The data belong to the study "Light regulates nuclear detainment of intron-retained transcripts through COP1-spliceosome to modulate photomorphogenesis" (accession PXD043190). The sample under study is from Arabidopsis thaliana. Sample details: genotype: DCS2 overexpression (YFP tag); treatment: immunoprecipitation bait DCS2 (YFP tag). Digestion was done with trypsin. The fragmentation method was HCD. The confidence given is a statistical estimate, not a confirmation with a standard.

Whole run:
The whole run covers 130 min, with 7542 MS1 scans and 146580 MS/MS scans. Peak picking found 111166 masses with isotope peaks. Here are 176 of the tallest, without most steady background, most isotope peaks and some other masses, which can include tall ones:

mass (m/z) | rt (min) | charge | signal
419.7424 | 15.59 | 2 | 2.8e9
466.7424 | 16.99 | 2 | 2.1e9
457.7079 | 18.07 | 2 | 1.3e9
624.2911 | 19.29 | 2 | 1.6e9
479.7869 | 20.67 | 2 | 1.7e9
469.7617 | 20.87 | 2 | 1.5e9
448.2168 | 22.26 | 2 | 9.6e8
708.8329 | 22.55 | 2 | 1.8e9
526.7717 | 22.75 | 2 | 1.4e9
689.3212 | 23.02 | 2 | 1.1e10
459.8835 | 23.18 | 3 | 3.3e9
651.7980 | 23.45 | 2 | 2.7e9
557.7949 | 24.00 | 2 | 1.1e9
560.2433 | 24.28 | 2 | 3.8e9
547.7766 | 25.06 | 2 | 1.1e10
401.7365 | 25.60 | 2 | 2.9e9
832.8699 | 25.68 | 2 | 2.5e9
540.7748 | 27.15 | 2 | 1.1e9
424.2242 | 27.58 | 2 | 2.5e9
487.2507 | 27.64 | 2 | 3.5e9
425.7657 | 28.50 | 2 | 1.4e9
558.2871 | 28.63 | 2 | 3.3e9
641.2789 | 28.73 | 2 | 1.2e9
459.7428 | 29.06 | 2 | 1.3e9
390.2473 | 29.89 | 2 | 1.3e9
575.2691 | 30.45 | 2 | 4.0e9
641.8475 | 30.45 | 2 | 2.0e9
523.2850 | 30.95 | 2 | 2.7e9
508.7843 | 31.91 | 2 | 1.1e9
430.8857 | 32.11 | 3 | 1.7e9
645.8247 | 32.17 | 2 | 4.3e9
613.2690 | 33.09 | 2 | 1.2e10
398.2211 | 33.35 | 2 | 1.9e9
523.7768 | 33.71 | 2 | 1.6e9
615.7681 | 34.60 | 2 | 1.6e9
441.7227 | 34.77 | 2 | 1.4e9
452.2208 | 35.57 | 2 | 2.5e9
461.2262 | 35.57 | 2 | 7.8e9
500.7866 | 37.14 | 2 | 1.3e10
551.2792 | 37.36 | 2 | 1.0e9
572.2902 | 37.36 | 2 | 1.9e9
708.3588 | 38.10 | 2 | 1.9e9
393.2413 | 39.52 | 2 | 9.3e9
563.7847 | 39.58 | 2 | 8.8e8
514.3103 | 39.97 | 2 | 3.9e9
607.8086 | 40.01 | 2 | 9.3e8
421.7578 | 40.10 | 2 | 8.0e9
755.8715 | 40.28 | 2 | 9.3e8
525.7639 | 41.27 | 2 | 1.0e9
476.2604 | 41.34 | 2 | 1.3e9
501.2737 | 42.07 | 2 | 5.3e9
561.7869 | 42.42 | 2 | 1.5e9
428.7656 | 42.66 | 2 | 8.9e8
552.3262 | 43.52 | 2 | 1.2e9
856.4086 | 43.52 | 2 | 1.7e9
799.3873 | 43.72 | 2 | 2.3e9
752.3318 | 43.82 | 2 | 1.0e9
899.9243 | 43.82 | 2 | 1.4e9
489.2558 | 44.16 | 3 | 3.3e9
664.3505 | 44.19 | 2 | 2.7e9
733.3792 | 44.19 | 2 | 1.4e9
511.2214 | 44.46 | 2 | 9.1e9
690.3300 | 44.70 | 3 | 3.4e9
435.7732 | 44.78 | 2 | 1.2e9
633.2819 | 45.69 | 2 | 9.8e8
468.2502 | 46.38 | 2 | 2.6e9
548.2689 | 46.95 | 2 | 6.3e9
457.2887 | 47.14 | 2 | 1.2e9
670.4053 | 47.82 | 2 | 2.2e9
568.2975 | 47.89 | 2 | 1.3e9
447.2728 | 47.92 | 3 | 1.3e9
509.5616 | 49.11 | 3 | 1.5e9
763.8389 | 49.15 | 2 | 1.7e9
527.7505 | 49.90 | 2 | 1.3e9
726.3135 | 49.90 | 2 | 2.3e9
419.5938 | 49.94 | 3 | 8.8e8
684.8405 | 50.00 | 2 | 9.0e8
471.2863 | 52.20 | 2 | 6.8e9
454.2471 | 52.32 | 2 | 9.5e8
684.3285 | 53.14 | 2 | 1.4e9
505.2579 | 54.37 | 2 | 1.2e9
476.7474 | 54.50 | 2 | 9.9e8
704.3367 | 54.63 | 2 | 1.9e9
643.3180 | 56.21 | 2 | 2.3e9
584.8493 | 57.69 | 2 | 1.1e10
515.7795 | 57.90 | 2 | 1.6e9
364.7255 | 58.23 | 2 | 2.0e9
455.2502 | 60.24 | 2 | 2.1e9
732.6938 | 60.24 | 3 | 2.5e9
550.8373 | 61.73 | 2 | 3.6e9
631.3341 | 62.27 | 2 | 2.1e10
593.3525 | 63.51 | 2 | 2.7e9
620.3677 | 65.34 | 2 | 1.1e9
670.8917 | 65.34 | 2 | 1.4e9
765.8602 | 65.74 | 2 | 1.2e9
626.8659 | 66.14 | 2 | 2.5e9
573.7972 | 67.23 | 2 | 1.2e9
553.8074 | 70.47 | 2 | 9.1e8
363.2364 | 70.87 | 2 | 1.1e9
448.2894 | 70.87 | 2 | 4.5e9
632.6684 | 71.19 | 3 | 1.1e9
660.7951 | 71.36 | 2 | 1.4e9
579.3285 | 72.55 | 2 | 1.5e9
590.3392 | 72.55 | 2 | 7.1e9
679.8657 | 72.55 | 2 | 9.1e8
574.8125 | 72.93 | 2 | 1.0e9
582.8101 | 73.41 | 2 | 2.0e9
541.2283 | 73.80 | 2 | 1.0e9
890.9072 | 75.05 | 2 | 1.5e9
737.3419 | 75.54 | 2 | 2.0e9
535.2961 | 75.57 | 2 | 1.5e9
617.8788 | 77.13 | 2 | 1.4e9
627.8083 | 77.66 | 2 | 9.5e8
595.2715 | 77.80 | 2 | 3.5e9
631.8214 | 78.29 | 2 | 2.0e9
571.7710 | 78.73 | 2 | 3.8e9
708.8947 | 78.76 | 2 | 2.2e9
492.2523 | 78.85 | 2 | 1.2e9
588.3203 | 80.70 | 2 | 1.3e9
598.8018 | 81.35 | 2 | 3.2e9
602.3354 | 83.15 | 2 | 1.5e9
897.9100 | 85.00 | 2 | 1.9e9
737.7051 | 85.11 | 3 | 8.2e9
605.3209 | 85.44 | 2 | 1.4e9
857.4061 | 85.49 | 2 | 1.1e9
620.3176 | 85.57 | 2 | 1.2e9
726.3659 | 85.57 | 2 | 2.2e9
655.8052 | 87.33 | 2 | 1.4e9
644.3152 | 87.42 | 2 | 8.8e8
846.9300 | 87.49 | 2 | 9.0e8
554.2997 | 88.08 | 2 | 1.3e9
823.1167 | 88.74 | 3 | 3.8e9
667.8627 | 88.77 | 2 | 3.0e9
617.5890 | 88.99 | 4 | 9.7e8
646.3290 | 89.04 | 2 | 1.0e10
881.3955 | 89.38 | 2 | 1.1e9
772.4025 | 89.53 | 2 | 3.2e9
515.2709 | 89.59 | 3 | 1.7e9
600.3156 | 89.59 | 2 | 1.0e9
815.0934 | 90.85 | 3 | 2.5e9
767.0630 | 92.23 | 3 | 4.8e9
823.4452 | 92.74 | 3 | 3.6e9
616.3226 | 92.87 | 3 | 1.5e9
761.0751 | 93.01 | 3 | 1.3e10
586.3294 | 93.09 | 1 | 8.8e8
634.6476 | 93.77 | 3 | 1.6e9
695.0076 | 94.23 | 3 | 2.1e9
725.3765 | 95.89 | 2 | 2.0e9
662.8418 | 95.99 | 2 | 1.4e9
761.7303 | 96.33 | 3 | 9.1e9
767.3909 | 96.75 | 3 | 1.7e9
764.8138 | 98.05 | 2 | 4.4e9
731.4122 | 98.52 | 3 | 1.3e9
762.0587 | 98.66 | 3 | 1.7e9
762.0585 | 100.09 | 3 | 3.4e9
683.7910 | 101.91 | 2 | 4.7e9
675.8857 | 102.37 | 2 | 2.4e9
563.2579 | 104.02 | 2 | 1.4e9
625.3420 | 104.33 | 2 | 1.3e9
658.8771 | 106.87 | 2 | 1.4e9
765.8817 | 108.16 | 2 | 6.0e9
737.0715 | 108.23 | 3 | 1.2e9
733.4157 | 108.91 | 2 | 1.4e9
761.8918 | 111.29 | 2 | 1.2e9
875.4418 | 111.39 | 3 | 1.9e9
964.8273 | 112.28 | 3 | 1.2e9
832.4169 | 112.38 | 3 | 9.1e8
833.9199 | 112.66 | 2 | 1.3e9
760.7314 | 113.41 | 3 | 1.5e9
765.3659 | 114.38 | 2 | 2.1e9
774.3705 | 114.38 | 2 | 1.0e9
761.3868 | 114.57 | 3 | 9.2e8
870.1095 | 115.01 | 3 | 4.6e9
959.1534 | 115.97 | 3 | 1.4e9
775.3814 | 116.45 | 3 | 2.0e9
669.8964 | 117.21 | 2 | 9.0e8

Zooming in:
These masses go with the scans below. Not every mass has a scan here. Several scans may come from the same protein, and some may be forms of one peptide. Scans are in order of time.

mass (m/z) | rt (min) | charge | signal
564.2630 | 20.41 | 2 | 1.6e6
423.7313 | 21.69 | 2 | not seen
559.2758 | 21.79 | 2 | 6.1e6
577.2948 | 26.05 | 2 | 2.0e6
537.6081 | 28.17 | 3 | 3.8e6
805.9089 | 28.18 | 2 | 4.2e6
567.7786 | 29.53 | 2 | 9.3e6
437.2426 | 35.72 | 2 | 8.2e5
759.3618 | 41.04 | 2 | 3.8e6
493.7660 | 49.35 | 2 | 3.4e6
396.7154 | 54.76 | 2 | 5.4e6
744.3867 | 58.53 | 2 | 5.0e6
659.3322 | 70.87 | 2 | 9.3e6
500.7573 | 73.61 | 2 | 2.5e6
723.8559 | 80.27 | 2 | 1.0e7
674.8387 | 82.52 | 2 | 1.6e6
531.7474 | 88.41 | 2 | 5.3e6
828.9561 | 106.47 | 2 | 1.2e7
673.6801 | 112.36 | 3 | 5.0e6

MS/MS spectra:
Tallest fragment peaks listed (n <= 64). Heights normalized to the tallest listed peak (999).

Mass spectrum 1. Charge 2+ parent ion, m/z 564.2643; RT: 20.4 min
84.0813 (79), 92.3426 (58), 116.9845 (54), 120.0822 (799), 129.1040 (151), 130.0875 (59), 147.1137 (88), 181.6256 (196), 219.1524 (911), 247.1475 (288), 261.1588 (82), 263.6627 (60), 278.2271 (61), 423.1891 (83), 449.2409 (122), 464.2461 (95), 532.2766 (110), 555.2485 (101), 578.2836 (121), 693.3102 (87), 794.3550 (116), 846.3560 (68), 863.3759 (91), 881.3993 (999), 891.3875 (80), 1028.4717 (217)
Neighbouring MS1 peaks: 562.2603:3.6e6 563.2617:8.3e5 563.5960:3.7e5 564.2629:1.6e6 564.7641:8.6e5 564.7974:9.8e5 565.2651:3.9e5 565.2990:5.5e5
Possible identities: {"VFSTDESTNK": 0.99}
Identified fragments:
ion	m/z
y(1)	147.1137
y(2)	261.1588
y(4)	449.2409
y(5)	578.2836
y(6)	693.3102
y(7)	794.3550
y(8)	881.3993
y(9)	1028.4717
b(2)	247.1475
y(1)-18	129.1040
y(1)-17	130.0875
y(8)-18	863.3759
a(2)	219.1524
imm(K-17)	84.0813
imm(F)	120.0822

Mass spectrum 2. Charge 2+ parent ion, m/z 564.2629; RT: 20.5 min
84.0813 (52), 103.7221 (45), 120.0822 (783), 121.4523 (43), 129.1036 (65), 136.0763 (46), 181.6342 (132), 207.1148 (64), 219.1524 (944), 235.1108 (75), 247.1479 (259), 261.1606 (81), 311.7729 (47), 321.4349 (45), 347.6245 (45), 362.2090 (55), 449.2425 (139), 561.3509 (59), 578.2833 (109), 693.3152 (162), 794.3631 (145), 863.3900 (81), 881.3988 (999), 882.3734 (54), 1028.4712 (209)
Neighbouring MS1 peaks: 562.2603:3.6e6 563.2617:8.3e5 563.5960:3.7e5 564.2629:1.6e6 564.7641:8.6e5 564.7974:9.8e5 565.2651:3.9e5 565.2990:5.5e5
The same precursor as scan 1 and at about the same time. The peaks in common include scan 1's b(2), y(2), y(4), y(5), y(6), y(7), y(8) and y(9).
Possible identities: {"VFSTDESTNK": 0.99}
Identified fragments:
ion	m/z
y(2)	261.1606
y(3)	362.2090
y(4)	449.2425
y(5)	578.2833
y(6)	693.3152
y(7)	794.3631
y(8)	881.3988
y(9)	1028.4712
b(2)	247.1479
y(1)-18	129.1036
y(8)-18	863.3900
a(2)	219.1524
FS-28 internal	207.1148
FS internal	235.1108
imm(K-17)	84.0813
imm(F)	120.0822

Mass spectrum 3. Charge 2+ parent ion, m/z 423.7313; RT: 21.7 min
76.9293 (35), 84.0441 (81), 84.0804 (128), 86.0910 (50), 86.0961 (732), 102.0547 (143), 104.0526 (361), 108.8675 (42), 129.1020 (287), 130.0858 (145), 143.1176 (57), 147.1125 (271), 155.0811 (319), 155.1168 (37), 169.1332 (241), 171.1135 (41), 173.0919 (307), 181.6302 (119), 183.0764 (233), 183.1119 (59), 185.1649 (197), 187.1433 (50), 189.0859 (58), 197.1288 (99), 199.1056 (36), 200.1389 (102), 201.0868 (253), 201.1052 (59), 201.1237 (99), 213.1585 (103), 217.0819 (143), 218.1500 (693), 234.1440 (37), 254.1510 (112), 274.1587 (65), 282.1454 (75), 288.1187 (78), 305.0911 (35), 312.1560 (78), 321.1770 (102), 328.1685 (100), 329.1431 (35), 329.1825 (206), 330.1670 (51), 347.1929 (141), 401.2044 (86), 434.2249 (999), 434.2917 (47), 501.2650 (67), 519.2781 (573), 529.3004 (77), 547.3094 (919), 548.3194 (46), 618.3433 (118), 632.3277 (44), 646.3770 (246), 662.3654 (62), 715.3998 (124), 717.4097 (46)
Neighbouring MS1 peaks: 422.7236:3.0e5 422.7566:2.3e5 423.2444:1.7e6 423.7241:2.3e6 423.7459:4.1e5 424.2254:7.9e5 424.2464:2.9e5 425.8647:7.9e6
Possible identities: {"EAVLSEAK": 0.99}
Identified fragments:
ion	m/z
y(1)	147.1125
y(2)	218.1500
y(3)	347.1929
y(4)	434.2249
y(5)	547.3094
y(5)^2+	274.1587
y(6)	646.3770
y(7)	717.4097
b(2)	201.0868
y(1)-18	129.1020
y(1)-17	130.0858
y(2)-18	200.1389
y(2)-17	201.1237
y(3)-18	329.1825
y(3)-17	330.1670
y(5)-18	529.3004
b(2)-18	183.0764
b(3)-18	282.1454
a(1)	102.0547
a(2)	173.0919
AV-28 internal	143.1176
AV internal	171.1135
VL-28 internal	185.1649
SE-28 internal	189.0859
VL internal	213.1585
SE internal	217.0819
SEA internal	288.1187
LSEA internal	401.2044
imm(E-18)	84.0441
imm(K-17)	84.0804
imm(L/I)	86.0961

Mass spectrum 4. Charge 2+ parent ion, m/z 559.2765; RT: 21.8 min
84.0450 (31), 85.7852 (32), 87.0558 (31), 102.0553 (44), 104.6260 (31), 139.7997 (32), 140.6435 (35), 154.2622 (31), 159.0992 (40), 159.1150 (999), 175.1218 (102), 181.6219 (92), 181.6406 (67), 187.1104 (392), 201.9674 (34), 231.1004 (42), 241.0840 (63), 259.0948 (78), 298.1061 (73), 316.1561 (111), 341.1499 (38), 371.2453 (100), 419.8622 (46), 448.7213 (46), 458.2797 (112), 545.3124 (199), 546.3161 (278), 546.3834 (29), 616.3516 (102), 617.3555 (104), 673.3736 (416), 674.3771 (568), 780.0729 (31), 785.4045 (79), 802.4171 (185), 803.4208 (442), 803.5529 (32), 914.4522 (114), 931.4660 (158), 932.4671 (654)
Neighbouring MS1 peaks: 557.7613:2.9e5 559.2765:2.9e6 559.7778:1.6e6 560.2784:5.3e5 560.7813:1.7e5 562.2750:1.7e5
Possible identities: {"SVEEGASSPVR": 0.99}
Identified fragments:
ion	m/z
y(1)	175.1218
y(3)	371.2453
y(4)	458.2797
y(5)	545.3124
y(6)	616.3516
y(7)	673.3736
y(8)	802.4171
y(9)	931.4660
b(2)	187.1104
b(3)	316.1561
a(2)	159.1150
EE-28 internal	231.1004
EE-18 internal	241.0840
EE internal	259.0948
imm(E-18)	84.0450
imm(E)	102.0553

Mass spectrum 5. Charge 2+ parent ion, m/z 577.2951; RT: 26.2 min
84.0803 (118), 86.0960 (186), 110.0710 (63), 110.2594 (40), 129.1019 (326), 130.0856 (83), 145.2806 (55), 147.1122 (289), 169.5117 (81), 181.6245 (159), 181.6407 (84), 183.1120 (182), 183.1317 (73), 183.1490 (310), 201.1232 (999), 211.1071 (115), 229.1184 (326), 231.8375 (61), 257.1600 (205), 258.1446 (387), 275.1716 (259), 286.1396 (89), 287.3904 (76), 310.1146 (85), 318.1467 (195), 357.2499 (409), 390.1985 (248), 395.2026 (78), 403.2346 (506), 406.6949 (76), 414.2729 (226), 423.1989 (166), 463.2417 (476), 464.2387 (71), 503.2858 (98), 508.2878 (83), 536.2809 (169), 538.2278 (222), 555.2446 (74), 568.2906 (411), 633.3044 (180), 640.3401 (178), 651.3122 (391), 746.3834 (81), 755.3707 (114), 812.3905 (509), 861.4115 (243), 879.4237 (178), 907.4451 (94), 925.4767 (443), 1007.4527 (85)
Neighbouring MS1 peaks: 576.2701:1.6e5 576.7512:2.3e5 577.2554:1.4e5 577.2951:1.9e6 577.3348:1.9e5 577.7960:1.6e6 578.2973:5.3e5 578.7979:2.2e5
Possible identities: {"EVLGDHIDQK": 0.99}
Identified fragments:
ion	m/z
y(1)	147.1122
y(2)	275.1716
y(3)	390.1985
y(4)	503.2858
y(5)	640.3401
y(6)	755.3707
y(7)	812.3905
y(7)^2+	406.6949
y(8)	925.4767
y(8)^2+	463.2417
b(2)	229.1184
b(6)	651.3122
b(8)	879.4237
y(1)-18	129.1019
y(1)-17	130.0856
y(2)-18	257.1600
y(2)-17	258.1446
b(2)-18	211.1071
b(6)-18	633.3044
b(7)-18	746.3834
b(8)-18	861.4115
a(2)	201.1232
precursor-18^2+	568.2906
LGD internal	286.1396
GDH internal	310.1146
LGDH internal	423.1989
imm(K-17)	84.0803
imm(L/I)	86.0960
imm(H)	110.0710

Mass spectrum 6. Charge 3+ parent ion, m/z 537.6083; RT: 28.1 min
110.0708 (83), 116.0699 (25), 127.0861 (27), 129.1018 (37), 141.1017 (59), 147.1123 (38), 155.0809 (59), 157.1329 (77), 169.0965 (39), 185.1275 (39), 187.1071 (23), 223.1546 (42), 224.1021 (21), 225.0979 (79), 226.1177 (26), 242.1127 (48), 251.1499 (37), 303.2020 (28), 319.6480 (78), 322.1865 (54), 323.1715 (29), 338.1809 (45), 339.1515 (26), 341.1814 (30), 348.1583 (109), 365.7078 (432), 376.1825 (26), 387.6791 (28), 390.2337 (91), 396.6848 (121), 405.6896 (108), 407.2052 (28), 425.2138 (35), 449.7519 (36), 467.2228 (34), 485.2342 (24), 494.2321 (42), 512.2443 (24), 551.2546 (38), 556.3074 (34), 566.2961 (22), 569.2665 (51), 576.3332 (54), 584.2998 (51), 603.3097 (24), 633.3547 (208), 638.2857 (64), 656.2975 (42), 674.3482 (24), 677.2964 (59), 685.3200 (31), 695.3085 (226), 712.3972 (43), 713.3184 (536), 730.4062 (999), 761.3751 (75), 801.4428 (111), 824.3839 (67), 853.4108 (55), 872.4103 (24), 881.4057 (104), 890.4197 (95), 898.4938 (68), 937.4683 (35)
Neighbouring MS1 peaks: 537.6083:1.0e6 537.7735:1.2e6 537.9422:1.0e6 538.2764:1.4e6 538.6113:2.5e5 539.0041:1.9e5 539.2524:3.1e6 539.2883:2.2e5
Possible identities: {"HSISSGSGPAPGSVSGVK": 0.99}
Identified fragments:
ion	m/z
y(1)	147.1123
y(3)	303.2020
y(4)	390.2337
y(6)	576.3332
y(7)	633.3547
y(8)	730.4062
y(8)^2+	365.7078
y(9)	801.4428
y(10)	898.4938
y(10)^2+	449.7519
b(2)	225.0979
b(3)	338.1809
b(4)	425.2138
b(5)	512.2443
b(6)	569.2665
b(7)	656.2975
b(8)	713.3184
b(9)^2+	405.6896
b(10)	881.4057
y(1)-18	129.1018
y(4)-17^2+	187.1071
y(8)-18	712.3972
b(4)-18	407.2052
b(5)-18	494.2321
b(6)-18	551.2546
b(7)-18	638.2857
b(7)-18^2+	319.6480
b(8)-18	695.3085
b(8)-18^2+	348.1583
b(9)-18^2+	396.6848
a(8)	685.3200
a(10)	853.4108
GP-28 internal	127.0861
PA-28 internal	141.1017
GP internal	155.0809
PA internal	169.0965
SGP-18 internal	224.1021
GPA internal	226.1177
SGP internal	242.1127
GPAP internal	323.1715
PGSV internal	341.1814
PGSVSG internal	485.2342
imm(H)	110.0708
Another precursor seems to contribute: ALESANLGGDK [z=2] - b(2) 185.1275, y(4) 376.1825, y(6) 603.3097, y(7) 674.3482, y(8) 761.3751, y(9) 890.4197

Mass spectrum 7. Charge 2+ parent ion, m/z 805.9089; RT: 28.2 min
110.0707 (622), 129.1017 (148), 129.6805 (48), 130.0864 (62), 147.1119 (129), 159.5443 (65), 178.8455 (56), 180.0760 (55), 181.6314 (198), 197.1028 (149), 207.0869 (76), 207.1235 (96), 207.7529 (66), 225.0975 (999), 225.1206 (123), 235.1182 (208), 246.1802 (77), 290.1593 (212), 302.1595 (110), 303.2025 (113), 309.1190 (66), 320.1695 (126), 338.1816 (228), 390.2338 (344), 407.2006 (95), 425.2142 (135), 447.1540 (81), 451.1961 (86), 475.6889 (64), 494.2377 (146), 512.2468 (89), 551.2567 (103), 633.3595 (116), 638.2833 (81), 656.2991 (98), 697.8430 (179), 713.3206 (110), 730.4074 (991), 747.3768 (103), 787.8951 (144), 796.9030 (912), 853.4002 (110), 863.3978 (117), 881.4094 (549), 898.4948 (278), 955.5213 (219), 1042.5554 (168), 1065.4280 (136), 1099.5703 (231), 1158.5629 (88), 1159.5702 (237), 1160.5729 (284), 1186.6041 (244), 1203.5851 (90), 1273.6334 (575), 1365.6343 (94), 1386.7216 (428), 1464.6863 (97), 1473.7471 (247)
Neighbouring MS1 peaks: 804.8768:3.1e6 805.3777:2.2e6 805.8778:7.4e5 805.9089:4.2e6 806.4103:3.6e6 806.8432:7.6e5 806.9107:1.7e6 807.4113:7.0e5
The same neutral mass as scan 6, in a different charge state and at about the same time. Recurring here: that scan's b(8), b(10), y(1), y(3), y(4), y(7), y(8) and y(10).
Possible identities: {"HSISSGSGPAPGSVSGVK": 0.99}
Identified fragments:
ion	m/z
y(1)	147.1119
y(2)	246.1802
y(3)	303.2025
y(4)	390.2338
y(7)	633.3595
y(8)	730.4074
y(10)	898.4948
y(11)	955.5213
y(12)	1042.5554
y(13)	1099.5703
y(14)	1186.6041
y(15)	1273.6334
y(16)	1386.7216
y(17)	1473.7471
b(2)	225.0975
b(3)	338.1816
b(4)	425.2142
b(5)	512.2468
b(7)	656.2991
b(8)	713.3206
b(10)	881.4094
b(16)	1365.6343
y(1)-18	129.1017
y(1)-17	130.0864
b(2)-18	207.0869
b(3)-18	320.1695
b(4)-18	407.2006
b(5)-18	494.2377
b(6)-18	551.2567
b(7)-18	638.2833
b(10)-18	863.3978
b(14)-18	1203.5851
a(2)	197.1028
precursor-18^2+	796.9030
imm(H)	110.0707

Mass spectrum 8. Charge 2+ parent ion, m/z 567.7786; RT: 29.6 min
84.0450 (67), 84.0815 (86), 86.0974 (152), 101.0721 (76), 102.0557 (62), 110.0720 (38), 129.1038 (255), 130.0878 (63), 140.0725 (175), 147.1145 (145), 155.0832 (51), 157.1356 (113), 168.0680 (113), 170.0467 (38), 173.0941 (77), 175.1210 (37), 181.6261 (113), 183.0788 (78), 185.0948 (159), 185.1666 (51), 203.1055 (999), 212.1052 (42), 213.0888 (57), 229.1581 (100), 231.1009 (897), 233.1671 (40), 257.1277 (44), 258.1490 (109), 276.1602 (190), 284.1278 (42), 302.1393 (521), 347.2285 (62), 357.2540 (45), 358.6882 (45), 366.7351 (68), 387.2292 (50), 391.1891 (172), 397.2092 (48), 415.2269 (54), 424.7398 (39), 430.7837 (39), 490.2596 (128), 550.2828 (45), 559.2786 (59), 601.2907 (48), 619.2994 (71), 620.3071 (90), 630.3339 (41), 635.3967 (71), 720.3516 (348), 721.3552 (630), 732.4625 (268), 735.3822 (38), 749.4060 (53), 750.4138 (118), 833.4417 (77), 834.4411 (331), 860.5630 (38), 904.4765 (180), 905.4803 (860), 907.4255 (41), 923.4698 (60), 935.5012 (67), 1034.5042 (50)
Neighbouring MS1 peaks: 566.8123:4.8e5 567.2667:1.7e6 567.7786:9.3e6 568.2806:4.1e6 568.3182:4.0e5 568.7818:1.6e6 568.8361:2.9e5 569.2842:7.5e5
Possible identities: {"TEAITEVDEK": 0.99}
Identified fragments:
ion	m/z
y(1)	147.1145
y(2)	276.1602
y(3)	391.1891
y(4)	490.2596
y(5)	619.2994
y(6)	720.3516
y(7)	833.4417
y(8)	904.4765
b(2)	231.1009
b(3)	302.1393
b(4)	415.2269
y(1)-18	129.1038
y(1)-17	130.0878
y(2)-18	258.1490
y(5)-18	601.2907
b(2)-18	213.0888
b(3)-18	284.1278
b(4)-18	397.2092
a(2)	203.1055
a(4)	387.2292
precursor-17^2+	559.2786
imm(E-18)	84.0450
imm(K-17)	84.0815
imm(L/I)	86.0974
imm(E)	102.0557

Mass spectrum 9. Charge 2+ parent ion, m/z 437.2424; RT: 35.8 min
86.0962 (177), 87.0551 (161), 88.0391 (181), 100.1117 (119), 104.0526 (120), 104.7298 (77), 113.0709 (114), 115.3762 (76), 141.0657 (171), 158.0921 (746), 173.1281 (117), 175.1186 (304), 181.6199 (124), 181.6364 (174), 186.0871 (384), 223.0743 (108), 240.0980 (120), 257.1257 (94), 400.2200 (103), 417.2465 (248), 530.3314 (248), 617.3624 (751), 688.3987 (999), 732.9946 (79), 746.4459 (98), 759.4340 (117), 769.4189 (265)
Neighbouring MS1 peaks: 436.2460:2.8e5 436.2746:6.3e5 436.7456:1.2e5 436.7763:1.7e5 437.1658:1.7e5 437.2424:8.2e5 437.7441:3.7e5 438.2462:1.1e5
Possible identities: {"NAASLLER": 0.99}
Identified fragments:
ion	m/z
y(1)	175.1186
y(3)	417.2465
y(4)	530.3314
y(5)	617.3624
y(6)	688.3987
y(7)	759.4340
b(2)	186.0871
b(3)	257.1257
y(3)-17	400.2200
b(3)-17	240.0980
a(1)	87.0551
a(2)	158.0921
imm(L/I)	86.0962

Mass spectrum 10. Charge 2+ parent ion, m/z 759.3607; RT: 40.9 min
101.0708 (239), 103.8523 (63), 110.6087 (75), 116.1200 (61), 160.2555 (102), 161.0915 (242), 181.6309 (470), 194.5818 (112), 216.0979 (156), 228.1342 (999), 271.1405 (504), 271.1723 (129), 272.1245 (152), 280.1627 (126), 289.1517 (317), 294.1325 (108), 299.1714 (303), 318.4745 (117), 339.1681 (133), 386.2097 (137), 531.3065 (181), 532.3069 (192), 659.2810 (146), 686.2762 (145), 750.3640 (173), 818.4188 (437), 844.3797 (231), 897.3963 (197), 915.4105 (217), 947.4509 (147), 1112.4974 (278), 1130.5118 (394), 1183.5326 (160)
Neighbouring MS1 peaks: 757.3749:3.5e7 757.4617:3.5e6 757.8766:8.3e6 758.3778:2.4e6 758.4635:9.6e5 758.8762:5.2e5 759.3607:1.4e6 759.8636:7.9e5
Possible identities: {"GGLASGQGTDASQVQAA": 0.99}
Identified fragments:
ion	m/z
y(2)	161.0915
y(3)	289.1517
y(10)	947.4509
b(3)	228.1342
b(4)	299.1714
b(5)	386.2097
b(10)	844.3797
b(11)	915.4105
b(13)	1130.5118
y(3)-18	271.1405
y(3)-17	272.1245
b(11)-18	897.3963
b(13)-18	1112.4974
precursor-18^2+	750.3640
SQ internal	216.0979
imm(Q)	101.0708

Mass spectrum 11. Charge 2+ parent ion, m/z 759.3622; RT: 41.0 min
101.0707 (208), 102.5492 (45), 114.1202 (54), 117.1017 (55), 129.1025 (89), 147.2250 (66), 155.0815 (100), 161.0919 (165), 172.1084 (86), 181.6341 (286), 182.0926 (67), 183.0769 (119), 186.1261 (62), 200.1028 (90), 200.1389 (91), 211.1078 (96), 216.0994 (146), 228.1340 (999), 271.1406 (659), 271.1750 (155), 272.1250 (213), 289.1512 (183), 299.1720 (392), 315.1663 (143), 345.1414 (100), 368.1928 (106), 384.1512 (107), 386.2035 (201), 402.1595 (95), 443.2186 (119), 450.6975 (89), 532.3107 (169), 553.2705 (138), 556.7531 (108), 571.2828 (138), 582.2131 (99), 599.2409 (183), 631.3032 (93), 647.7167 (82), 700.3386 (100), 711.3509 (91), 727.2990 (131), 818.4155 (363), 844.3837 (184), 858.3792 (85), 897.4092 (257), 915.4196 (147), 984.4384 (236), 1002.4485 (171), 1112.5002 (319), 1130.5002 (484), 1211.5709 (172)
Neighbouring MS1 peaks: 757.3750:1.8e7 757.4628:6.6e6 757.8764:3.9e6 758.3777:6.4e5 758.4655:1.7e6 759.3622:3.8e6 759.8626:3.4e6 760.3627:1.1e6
Same precursor as scan 10 and at about the same time. The peaks in common include scan 10's b(3), b(4), b(5), b(10), b(11), b(13), y(2) and y(3).
Possible identities: {"GGLASGQGTDASQVQAA": 0.99}
Identified fragments:
ion	m/z
y(2)	161.0919
y(3)	289.1512
b(3)	228.1340
b(4)	299.1720
b(5)	386.2035
b(6)	443.2186
b(7)	571.2828
b(10)	844.3837
b(11)	915.4196
b(12)	1002.4485
b(13)	1130.5002
y(3)-18	271.1406
y(3)-17	272.1250
b(5)-18	368.1928
b(7)-18	553.2705
b(9)-18	711.3509
b(11)-18	897.4092
b(12)-18	984.4384
b(13)-18	1112.5002
b(14)-18	1211.5709
a(3)	200.1389
a(4)	271.1750
QA-28 internal	172.1084
QA internal	200.1028
SQ internal	216.0994
SQV internal	315.1663
GTDA internal	345.1414
QGTD internal	402.1595
imm(Q)	101.0707

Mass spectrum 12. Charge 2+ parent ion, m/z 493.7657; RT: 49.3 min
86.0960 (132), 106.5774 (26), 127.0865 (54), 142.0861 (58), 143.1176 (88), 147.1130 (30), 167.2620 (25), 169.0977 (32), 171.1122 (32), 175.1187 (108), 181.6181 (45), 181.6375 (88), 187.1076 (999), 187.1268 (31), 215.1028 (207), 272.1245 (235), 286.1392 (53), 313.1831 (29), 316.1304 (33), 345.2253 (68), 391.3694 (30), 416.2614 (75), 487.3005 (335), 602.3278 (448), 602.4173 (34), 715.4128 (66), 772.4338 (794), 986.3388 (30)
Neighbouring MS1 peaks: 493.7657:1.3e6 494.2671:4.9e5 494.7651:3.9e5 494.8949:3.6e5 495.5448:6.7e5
Possible identities: {"DVGLDAAAVR": 0.99}
Identified fragments:
ion	m/z
y(1)	175.1187
y(3)	345.2253
y(4)	416.2614
y(5)	487.3005
y(6)	602.3278
y(7)	715.4128
y(8)	772.4338
b(2)	215.1028
b(3)	272.1245
a(2)	187.1076
GL-28 internal	143.1176
GL internal	171.1122
GLD internal	286.1392
imm(L/I)	86.0960

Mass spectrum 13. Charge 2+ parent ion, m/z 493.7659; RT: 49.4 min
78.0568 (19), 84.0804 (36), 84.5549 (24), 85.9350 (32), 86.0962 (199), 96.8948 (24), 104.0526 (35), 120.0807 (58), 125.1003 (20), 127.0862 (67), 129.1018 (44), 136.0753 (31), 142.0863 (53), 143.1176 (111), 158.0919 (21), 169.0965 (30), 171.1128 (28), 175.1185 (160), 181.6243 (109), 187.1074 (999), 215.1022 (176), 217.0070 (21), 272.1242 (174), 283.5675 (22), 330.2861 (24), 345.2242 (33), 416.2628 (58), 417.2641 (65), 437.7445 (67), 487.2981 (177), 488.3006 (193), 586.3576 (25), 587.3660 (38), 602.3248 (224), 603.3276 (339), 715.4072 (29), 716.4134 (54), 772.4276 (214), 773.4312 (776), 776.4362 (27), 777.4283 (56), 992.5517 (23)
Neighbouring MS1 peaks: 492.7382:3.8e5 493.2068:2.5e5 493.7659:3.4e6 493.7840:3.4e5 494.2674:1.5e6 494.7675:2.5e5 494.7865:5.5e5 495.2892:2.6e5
Same precursor as scan 12 and at about the same time. Shared peaks include that scan's b(3), y(1), y(3), y(4), y(5), y(6), y(7) and y(8).
Possible identities: {"DVGLDAAAVR": 0.99}
Identified fragments:
ion	m/z
y(1)	175.1185
y(3)	345.2242
y(4)	416.2628
y(5)	487.2981
y(6)	602.3248
y(7)	715.4072
y(8)	772.4276
b(2)	215.1022
b(3)	272.1242
y(1)-17	158.0919
a(2)	187.1074
GL-28 internal	143.1176
GL internal	171.1128
imm(L/I)	86.0962

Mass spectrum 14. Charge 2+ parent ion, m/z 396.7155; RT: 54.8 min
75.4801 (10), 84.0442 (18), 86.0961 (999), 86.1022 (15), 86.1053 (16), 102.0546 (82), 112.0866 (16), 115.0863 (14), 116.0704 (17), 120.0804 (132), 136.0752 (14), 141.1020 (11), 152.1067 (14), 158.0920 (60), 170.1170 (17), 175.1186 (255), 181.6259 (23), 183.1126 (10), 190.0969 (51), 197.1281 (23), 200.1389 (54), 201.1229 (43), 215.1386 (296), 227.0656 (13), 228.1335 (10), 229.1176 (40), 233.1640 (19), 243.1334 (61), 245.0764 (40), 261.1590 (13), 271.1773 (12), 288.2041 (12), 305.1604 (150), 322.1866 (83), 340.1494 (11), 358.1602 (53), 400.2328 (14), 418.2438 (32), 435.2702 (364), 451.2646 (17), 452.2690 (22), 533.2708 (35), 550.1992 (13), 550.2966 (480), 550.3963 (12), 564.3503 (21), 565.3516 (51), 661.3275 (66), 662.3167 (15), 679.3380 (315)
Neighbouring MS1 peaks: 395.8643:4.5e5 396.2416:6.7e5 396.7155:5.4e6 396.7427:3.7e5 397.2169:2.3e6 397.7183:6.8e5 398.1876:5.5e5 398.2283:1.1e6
Possible identities: unknown

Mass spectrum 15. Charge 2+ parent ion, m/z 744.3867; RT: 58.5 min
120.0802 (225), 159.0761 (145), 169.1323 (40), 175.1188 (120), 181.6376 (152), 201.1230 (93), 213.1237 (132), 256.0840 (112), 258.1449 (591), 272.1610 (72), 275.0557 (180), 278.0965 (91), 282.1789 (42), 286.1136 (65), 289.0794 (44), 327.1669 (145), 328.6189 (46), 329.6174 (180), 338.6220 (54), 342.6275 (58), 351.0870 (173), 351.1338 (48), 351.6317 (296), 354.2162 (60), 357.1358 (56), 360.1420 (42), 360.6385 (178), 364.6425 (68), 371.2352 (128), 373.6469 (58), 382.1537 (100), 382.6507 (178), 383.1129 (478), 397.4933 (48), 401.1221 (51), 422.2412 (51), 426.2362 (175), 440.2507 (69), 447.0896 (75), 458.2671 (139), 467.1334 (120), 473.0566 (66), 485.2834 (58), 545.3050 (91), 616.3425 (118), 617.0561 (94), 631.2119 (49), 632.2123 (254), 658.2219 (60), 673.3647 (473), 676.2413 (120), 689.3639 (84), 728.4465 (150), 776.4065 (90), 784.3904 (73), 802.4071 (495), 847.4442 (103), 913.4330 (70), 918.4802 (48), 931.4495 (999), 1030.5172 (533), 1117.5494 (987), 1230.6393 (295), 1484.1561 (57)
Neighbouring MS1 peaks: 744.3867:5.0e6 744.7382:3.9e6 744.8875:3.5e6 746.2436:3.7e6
Relative to scan 4, the neutral mass is about 370.22 Da heavier. The peaks in common include scan 4's y(1), y(5), y(6), y(7), y(8) and y(9).
Possible identities: {"TGVLSVEEGASSPVR": 0.99}
Identified fragments:
ion	m/z
y(1)	175.1188
y(5)	545.3050
y(6)	616.3425
y(7)	673.3647
y(8)	802.4071
y(9)	931.4495
y(12)	1230.6393
b(2)	159.0761
b(3)	258.1449
b(4)	371.2352
b(5)	458.2671
b(11)	1030.5172
b(12)	1117.5494
y(3)-17	354.2162
y(8)-18	784.3904
y(9)-18	913.4330
b(5)-18	440.2507
LS internal	201.1230

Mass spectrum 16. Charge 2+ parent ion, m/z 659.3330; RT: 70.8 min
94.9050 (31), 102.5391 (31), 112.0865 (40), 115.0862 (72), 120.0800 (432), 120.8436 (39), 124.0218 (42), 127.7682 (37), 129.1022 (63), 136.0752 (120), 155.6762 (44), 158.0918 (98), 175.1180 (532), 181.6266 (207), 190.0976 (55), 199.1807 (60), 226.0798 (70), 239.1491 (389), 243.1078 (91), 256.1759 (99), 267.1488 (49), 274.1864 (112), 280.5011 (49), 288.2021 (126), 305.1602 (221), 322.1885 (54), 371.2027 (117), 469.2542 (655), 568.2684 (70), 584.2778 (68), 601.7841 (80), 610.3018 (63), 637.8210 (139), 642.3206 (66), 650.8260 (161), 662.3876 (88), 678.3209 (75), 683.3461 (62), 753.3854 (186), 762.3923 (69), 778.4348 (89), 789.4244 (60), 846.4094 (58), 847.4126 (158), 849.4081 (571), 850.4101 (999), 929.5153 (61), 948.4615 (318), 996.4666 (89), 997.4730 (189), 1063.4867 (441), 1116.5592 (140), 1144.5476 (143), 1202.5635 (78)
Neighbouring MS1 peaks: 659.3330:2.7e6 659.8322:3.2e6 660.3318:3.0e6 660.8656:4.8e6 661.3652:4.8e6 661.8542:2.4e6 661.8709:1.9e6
Possible identities: {"VRDTYVDFFR": 0.99}
Identified fragments:
ion	m/z
y(1)	175.1180
y(2)	322.1885
y(3)	469.2542
y(4)	584.2778
y(5)	683.3461
y(6)	846.4094
b(2)	256.1759
b(3)	371.2027
b(7)	849.4081
b(8)	996.4666
y(1)-17	158.0918
y(2)-17	305.1602
b(2)-17	239.1491
imm(R-17)	112.0865
imm(F)	120.0800
imm(Y)	136.0752

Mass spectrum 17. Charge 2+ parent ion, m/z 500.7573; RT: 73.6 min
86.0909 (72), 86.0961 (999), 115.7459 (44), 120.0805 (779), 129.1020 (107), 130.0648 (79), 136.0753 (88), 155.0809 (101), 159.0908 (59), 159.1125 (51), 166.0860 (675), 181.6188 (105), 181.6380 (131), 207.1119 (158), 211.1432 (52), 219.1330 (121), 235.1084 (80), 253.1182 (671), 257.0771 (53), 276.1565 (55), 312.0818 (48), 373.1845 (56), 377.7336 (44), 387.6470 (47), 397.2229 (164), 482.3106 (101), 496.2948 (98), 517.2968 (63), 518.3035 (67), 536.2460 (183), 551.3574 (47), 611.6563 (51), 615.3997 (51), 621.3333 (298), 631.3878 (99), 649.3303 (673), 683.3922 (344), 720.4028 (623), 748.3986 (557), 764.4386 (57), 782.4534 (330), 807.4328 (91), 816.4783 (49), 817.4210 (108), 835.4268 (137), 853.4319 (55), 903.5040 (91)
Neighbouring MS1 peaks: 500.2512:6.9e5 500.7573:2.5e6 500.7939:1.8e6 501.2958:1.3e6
Possible identities: {"TRDYLVSF": 0.98}
Identified fragments:
ion	m/z
y(1)	166.0860
y(2)	253.1182
b(3)	373.1845
b(4)	536.2460
b(5)	649.3303
b(6)	748.3986
b(7)	835.4268
y(2)-18	235.1084
b(7)-18	817.4210
a(5)	621.3333
a(6)	720.4028
a(7)	807.4328
imm(L/I)	86.0961
imm(F)	120.0805
imm(Y)	136.0753

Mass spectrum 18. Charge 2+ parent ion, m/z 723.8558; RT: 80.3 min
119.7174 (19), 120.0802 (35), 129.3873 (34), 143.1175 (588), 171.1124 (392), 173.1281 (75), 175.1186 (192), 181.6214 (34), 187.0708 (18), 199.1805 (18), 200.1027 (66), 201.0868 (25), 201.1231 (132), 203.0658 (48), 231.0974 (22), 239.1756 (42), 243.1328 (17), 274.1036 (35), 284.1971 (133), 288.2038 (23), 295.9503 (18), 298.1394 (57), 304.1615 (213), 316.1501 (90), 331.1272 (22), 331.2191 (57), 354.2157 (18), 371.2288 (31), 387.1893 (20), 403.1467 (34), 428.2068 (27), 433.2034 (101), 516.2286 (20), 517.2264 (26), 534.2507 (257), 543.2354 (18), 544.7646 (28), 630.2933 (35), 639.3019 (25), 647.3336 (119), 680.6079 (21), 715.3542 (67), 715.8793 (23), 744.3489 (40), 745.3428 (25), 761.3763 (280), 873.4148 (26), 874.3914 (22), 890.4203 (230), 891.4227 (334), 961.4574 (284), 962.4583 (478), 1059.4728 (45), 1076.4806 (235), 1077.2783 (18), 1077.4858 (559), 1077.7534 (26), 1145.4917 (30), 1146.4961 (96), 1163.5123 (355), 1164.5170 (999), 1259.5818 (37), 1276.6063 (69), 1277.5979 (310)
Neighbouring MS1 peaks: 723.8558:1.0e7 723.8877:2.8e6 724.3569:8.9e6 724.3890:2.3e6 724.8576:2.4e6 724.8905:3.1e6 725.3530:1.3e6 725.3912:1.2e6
Possible identities: {"GILSDAENLTEER": 0.99}
Identified fragments:
ion	m/z
y(1)	175.1186
y(2)	304.1615
y(3)	433.2034
y(4)	534.2507
y(5)	647.3336
y(6)	761.3763
y(7)	890.4203
y(8)	961.4574
y(9)	1076.4806
y(10)	1163.5123
y(11)	1276.6063
b(2)	171.1124
b(3)	284.1971
b(4)	371.2288
y(4)-17	517.2264
y(6)-17	744.3489
y(10)-17	1146.4961
y(11)-17	1259.5818
y(11)-17^2+	630.2933
a(2)	143.1175
LS-28 internal	173.1281
DA internal	187.0708
AE internal	201.0868
LS internal	201.1231
SD internal	203.0658
TE internal	231.0974
SDA internal	274.1036
LSD-18 internal	298.1394
LSD internal	316.1501
LSDA internal	387.1893
SDAE internal	403.1467

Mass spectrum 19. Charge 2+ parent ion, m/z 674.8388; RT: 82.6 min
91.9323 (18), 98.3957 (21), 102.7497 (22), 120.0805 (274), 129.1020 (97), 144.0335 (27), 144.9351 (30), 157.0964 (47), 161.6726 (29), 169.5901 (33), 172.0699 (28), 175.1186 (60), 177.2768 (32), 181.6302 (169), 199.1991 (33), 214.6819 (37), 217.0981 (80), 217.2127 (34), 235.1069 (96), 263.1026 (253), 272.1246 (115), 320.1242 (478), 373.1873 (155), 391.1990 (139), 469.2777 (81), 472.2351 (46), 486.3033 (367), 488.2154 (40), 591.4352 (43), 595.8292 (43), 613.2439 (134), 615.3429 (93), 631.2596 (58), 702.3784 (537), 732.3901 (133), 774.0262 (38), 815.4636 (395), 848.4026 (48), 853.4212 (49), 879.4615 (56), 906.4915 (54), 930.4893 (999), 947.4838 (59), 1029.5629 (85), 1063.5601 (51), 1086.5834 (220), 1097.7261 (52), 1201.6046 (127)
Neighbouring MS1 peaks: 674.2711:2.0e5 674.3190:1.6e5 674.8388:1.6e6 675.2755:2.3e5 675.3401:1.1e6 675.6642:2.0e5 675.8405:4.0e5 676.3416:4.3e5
Possible identities: {"FDGVDLSEPLTR": 0.99}
Identified fragments:
ion	m/z
y(1)	175.1186
y(4)	486.3033
y(5)	615.3429
y(6)	702.3784
y(7)	815.4636
y(8)	930.4893
y(9)	1029.5629
y(10)	1086.5834
y(11)	1201.6046
b(2)	263.1026
b(3)	320.1242
y(4)-17	469.2777
a(2)	235.1069
GV-28 internal	129.1020
GV internal	157.0964
DGV internal	272.1246
imm(F)	120.0805

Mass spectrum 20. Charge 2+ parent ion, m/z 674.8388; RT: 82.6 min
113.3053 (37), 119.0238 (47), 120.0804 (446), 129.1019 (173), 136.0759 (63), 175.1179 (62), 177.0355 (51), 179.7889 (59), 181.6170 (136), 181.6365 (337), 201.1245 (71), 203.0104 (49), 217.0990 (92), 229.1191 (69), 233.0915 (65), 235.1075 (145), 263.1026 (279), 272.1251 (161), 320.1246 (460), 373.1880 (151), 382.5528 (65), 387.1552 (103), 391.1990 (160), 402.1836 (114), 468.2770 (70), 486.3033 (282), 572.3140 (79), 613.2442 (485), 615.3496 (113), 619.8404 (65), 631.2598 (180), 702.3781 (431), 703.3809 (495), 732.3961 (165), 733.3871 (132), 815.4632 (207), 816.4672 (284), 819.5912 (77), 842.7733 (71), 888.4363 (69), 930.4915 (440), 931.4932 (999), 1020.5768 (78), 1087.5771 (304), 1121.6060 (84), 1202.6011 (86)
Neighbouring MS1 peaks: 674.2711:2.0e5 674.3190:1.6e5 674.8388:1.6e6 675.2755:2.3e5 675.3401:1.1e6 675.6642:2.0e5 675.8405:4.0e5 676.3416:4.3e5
The same precursor as scan 19 and at about the same time. The peaks in common include scan 19's b(2), b(3), y(1), y(4), y(5), y(6), y(7) and y(8).
Possible identities: {"FDGVDLSEPLTR": 0.99}
Identified fragments:
ion	m/z
y(1)	175.1179
y(4)	486.3033
y(5)	615.3496
y(6)	702.3781
y(7)	815.4632
y(8)	930.4915
b(2)	263.1026
b(3)	320.1246
a(2)	235.1075
DGV internal	272.1251
imm(F)	120.0804

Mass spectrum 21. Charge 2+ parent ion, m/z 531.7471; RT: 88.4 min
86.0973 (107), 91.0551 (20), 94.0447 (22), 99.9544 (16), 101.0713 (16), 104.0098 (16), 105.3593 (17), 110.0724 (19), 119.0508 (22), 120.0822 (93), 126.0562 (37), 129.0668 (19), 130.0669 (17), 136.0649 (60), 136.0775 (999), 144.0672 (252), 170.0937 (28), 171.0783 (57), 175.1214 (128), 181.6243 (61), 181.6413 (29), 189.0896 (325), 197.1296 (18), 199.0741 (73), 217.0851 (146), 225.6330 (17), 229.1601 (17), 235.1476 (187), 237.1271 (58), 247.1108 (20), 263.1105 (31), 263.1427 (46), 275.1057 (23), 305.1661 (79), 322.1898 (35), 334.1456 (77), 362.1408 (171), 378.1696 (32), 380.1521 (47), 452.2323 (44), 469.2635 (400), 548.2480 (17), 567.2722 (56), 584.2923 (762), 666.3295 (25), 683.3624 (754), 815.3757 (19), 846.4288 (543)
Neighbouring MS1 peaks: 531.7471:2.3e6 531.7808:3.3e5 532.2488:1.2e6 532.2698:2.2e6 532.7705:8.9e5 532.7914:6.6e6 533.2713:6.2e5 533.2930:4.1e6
Relative to scan 16, this peptide measures about 255.17 Da lighter. The peaks in common include scan 16's y(1), y(2), y(3), y(4), y(5) and y(6).
Possible identities: {"DTYVDFFR": 0.99}
Identified fragments:
ion	m/z
y(1)	175.1214
y(2)	322.1898
y(3)	469.2635
y(4)	584.2923
y(5)	683.3624
y(6)	846.4288
b(2)	217.0851
b(3)	380.1521
y(2)-17	305.1661
y(3)-17	452.2323
y(5)-17	666.3295
b(2)-18	199.0741
b(3)-18	362.1408
a(2)	189.0896
YV-28 internal	235.1476
YV internal	263.1427
YVD internal	378.1696
imm(F)	120.0822
imm(Y)	136.0775

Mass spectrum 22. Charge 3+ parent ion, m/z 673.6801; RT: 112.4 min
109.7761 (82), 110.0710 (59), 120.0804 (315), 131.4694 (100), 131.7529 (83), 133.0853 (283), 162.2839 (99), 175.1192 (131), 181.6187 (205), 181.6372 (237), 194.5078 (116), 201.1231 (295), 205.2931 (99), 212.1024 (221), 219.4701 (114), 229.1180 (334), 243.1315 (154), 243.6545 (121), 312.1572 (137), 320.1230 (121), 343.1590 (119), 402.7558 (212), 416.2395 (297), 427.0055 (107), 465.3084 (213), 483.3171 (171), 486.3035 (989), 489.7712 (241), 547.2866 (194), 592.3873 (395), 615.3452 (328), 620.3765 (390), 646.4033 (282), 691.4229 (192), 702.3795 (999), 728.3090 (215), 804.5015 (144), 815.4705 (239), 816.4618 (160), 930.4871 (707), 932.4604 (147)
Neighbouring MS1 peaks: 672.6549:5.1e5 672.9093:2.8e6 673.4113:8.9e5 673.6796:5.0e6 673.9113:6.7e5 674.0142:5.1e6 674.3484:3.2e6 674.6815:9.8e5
Relative to scan 19, the neutral mass is about 670.36 Da heavier. Shared peaks include that scan's y(1), y(4), y(5), y(6), y(7) and y(8).
Possible identities: {"VEIESLFDGVDLSEPLTR": 0.90}
Identified fragments:
ion	m/z
y(1)	175.1192
y(4)	486.3035
y(4)^2+	243.6545
y(5)	615.3452
y(6)	702.3795
y(7)	815.4705
y(8)	930.4871
b(2)	229.1180
a(2)	201.1231
EI internal	243.1315
FDG internal	320.1230
imm(F)	120.0804

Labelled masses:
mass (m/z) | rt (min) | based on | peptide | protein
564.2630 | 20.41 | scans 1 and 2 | VFSTDESTNK | ALATS
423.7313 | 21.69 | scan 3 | EAVLSEAK | ALATS
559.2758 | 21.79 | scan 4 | SVEEGASSPVR | SDR1 (or a close relative)
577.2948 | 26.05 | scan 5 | EVLGDHIDQK | ALATS
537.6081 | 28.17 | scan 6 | HSISSGSGPAPGSVSGVK | At5g24165 (Q8LDQ8)
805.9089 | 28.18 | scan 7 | HSISSGSGPAPGSVSGVK | At5g24165 (Q8LDQ8)
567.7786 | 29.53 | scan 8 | TEAITEVDEK | AK1
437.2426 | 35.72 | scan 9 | NAASLLER | ALATS
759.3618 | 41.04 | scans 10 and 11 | GGLASGQGTDASQVQAA | ALATS
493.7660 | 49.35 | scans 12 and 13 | DVGLDAAAVR | ALATS
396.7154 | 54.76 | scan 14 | not assigned | -
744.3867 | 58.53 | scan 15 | TGVLSVEEGASSPVR | SDR1
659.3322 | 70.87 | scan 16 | VRDTYVDFFR | ALATS
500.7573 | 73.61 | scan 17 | TRDYLVSF | AK1 (or a close relative)
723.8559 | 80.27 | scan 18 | GILSDAENLTEER | SDR1
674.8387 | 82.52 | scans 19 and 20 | FDGVDLSEPLTR | BIP2
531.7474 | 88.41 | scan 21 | DTYVDFFR | ALATS
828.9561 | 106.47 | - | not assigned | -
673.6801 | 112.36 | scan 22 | VEIESLFDGVDLSEPLTR | BIP2

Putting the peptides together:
- Scans 1, 2, 3, 5, 9, 10, 11, 12, 13, 16 and 21: 8 peptides of Alanine--tRNA ligase (ALATS, P36428). These scans cover residues 64-73, 658-667, 712-719, 807-814, 901-910, 926-935 and 974-990 of its 1003 residues.
- Scans 4, 15 and 18: 3 peptides of (+)-neomenthol dehydrogenase (SDR1, Q9M2E2). These scans cover residues 179-191 and 259-273 of its 296 residues. 1 of the peptides could also come from a close relative.
- Scans 8 and 17: 2 peptides of Aspartokinase 1, chloroplastic (AK1, Q9LYU8). These scans cover residues 75-84 and 198-205 of its 569 residues. 1 of the peptides could also come from a close relative.
- Scans 19, 20 and 22: 2 peptides of Heat shock 70 kDa protein BIP2 (BIP2, Q39043). These scans cover residues 313-330 of its 668 residues.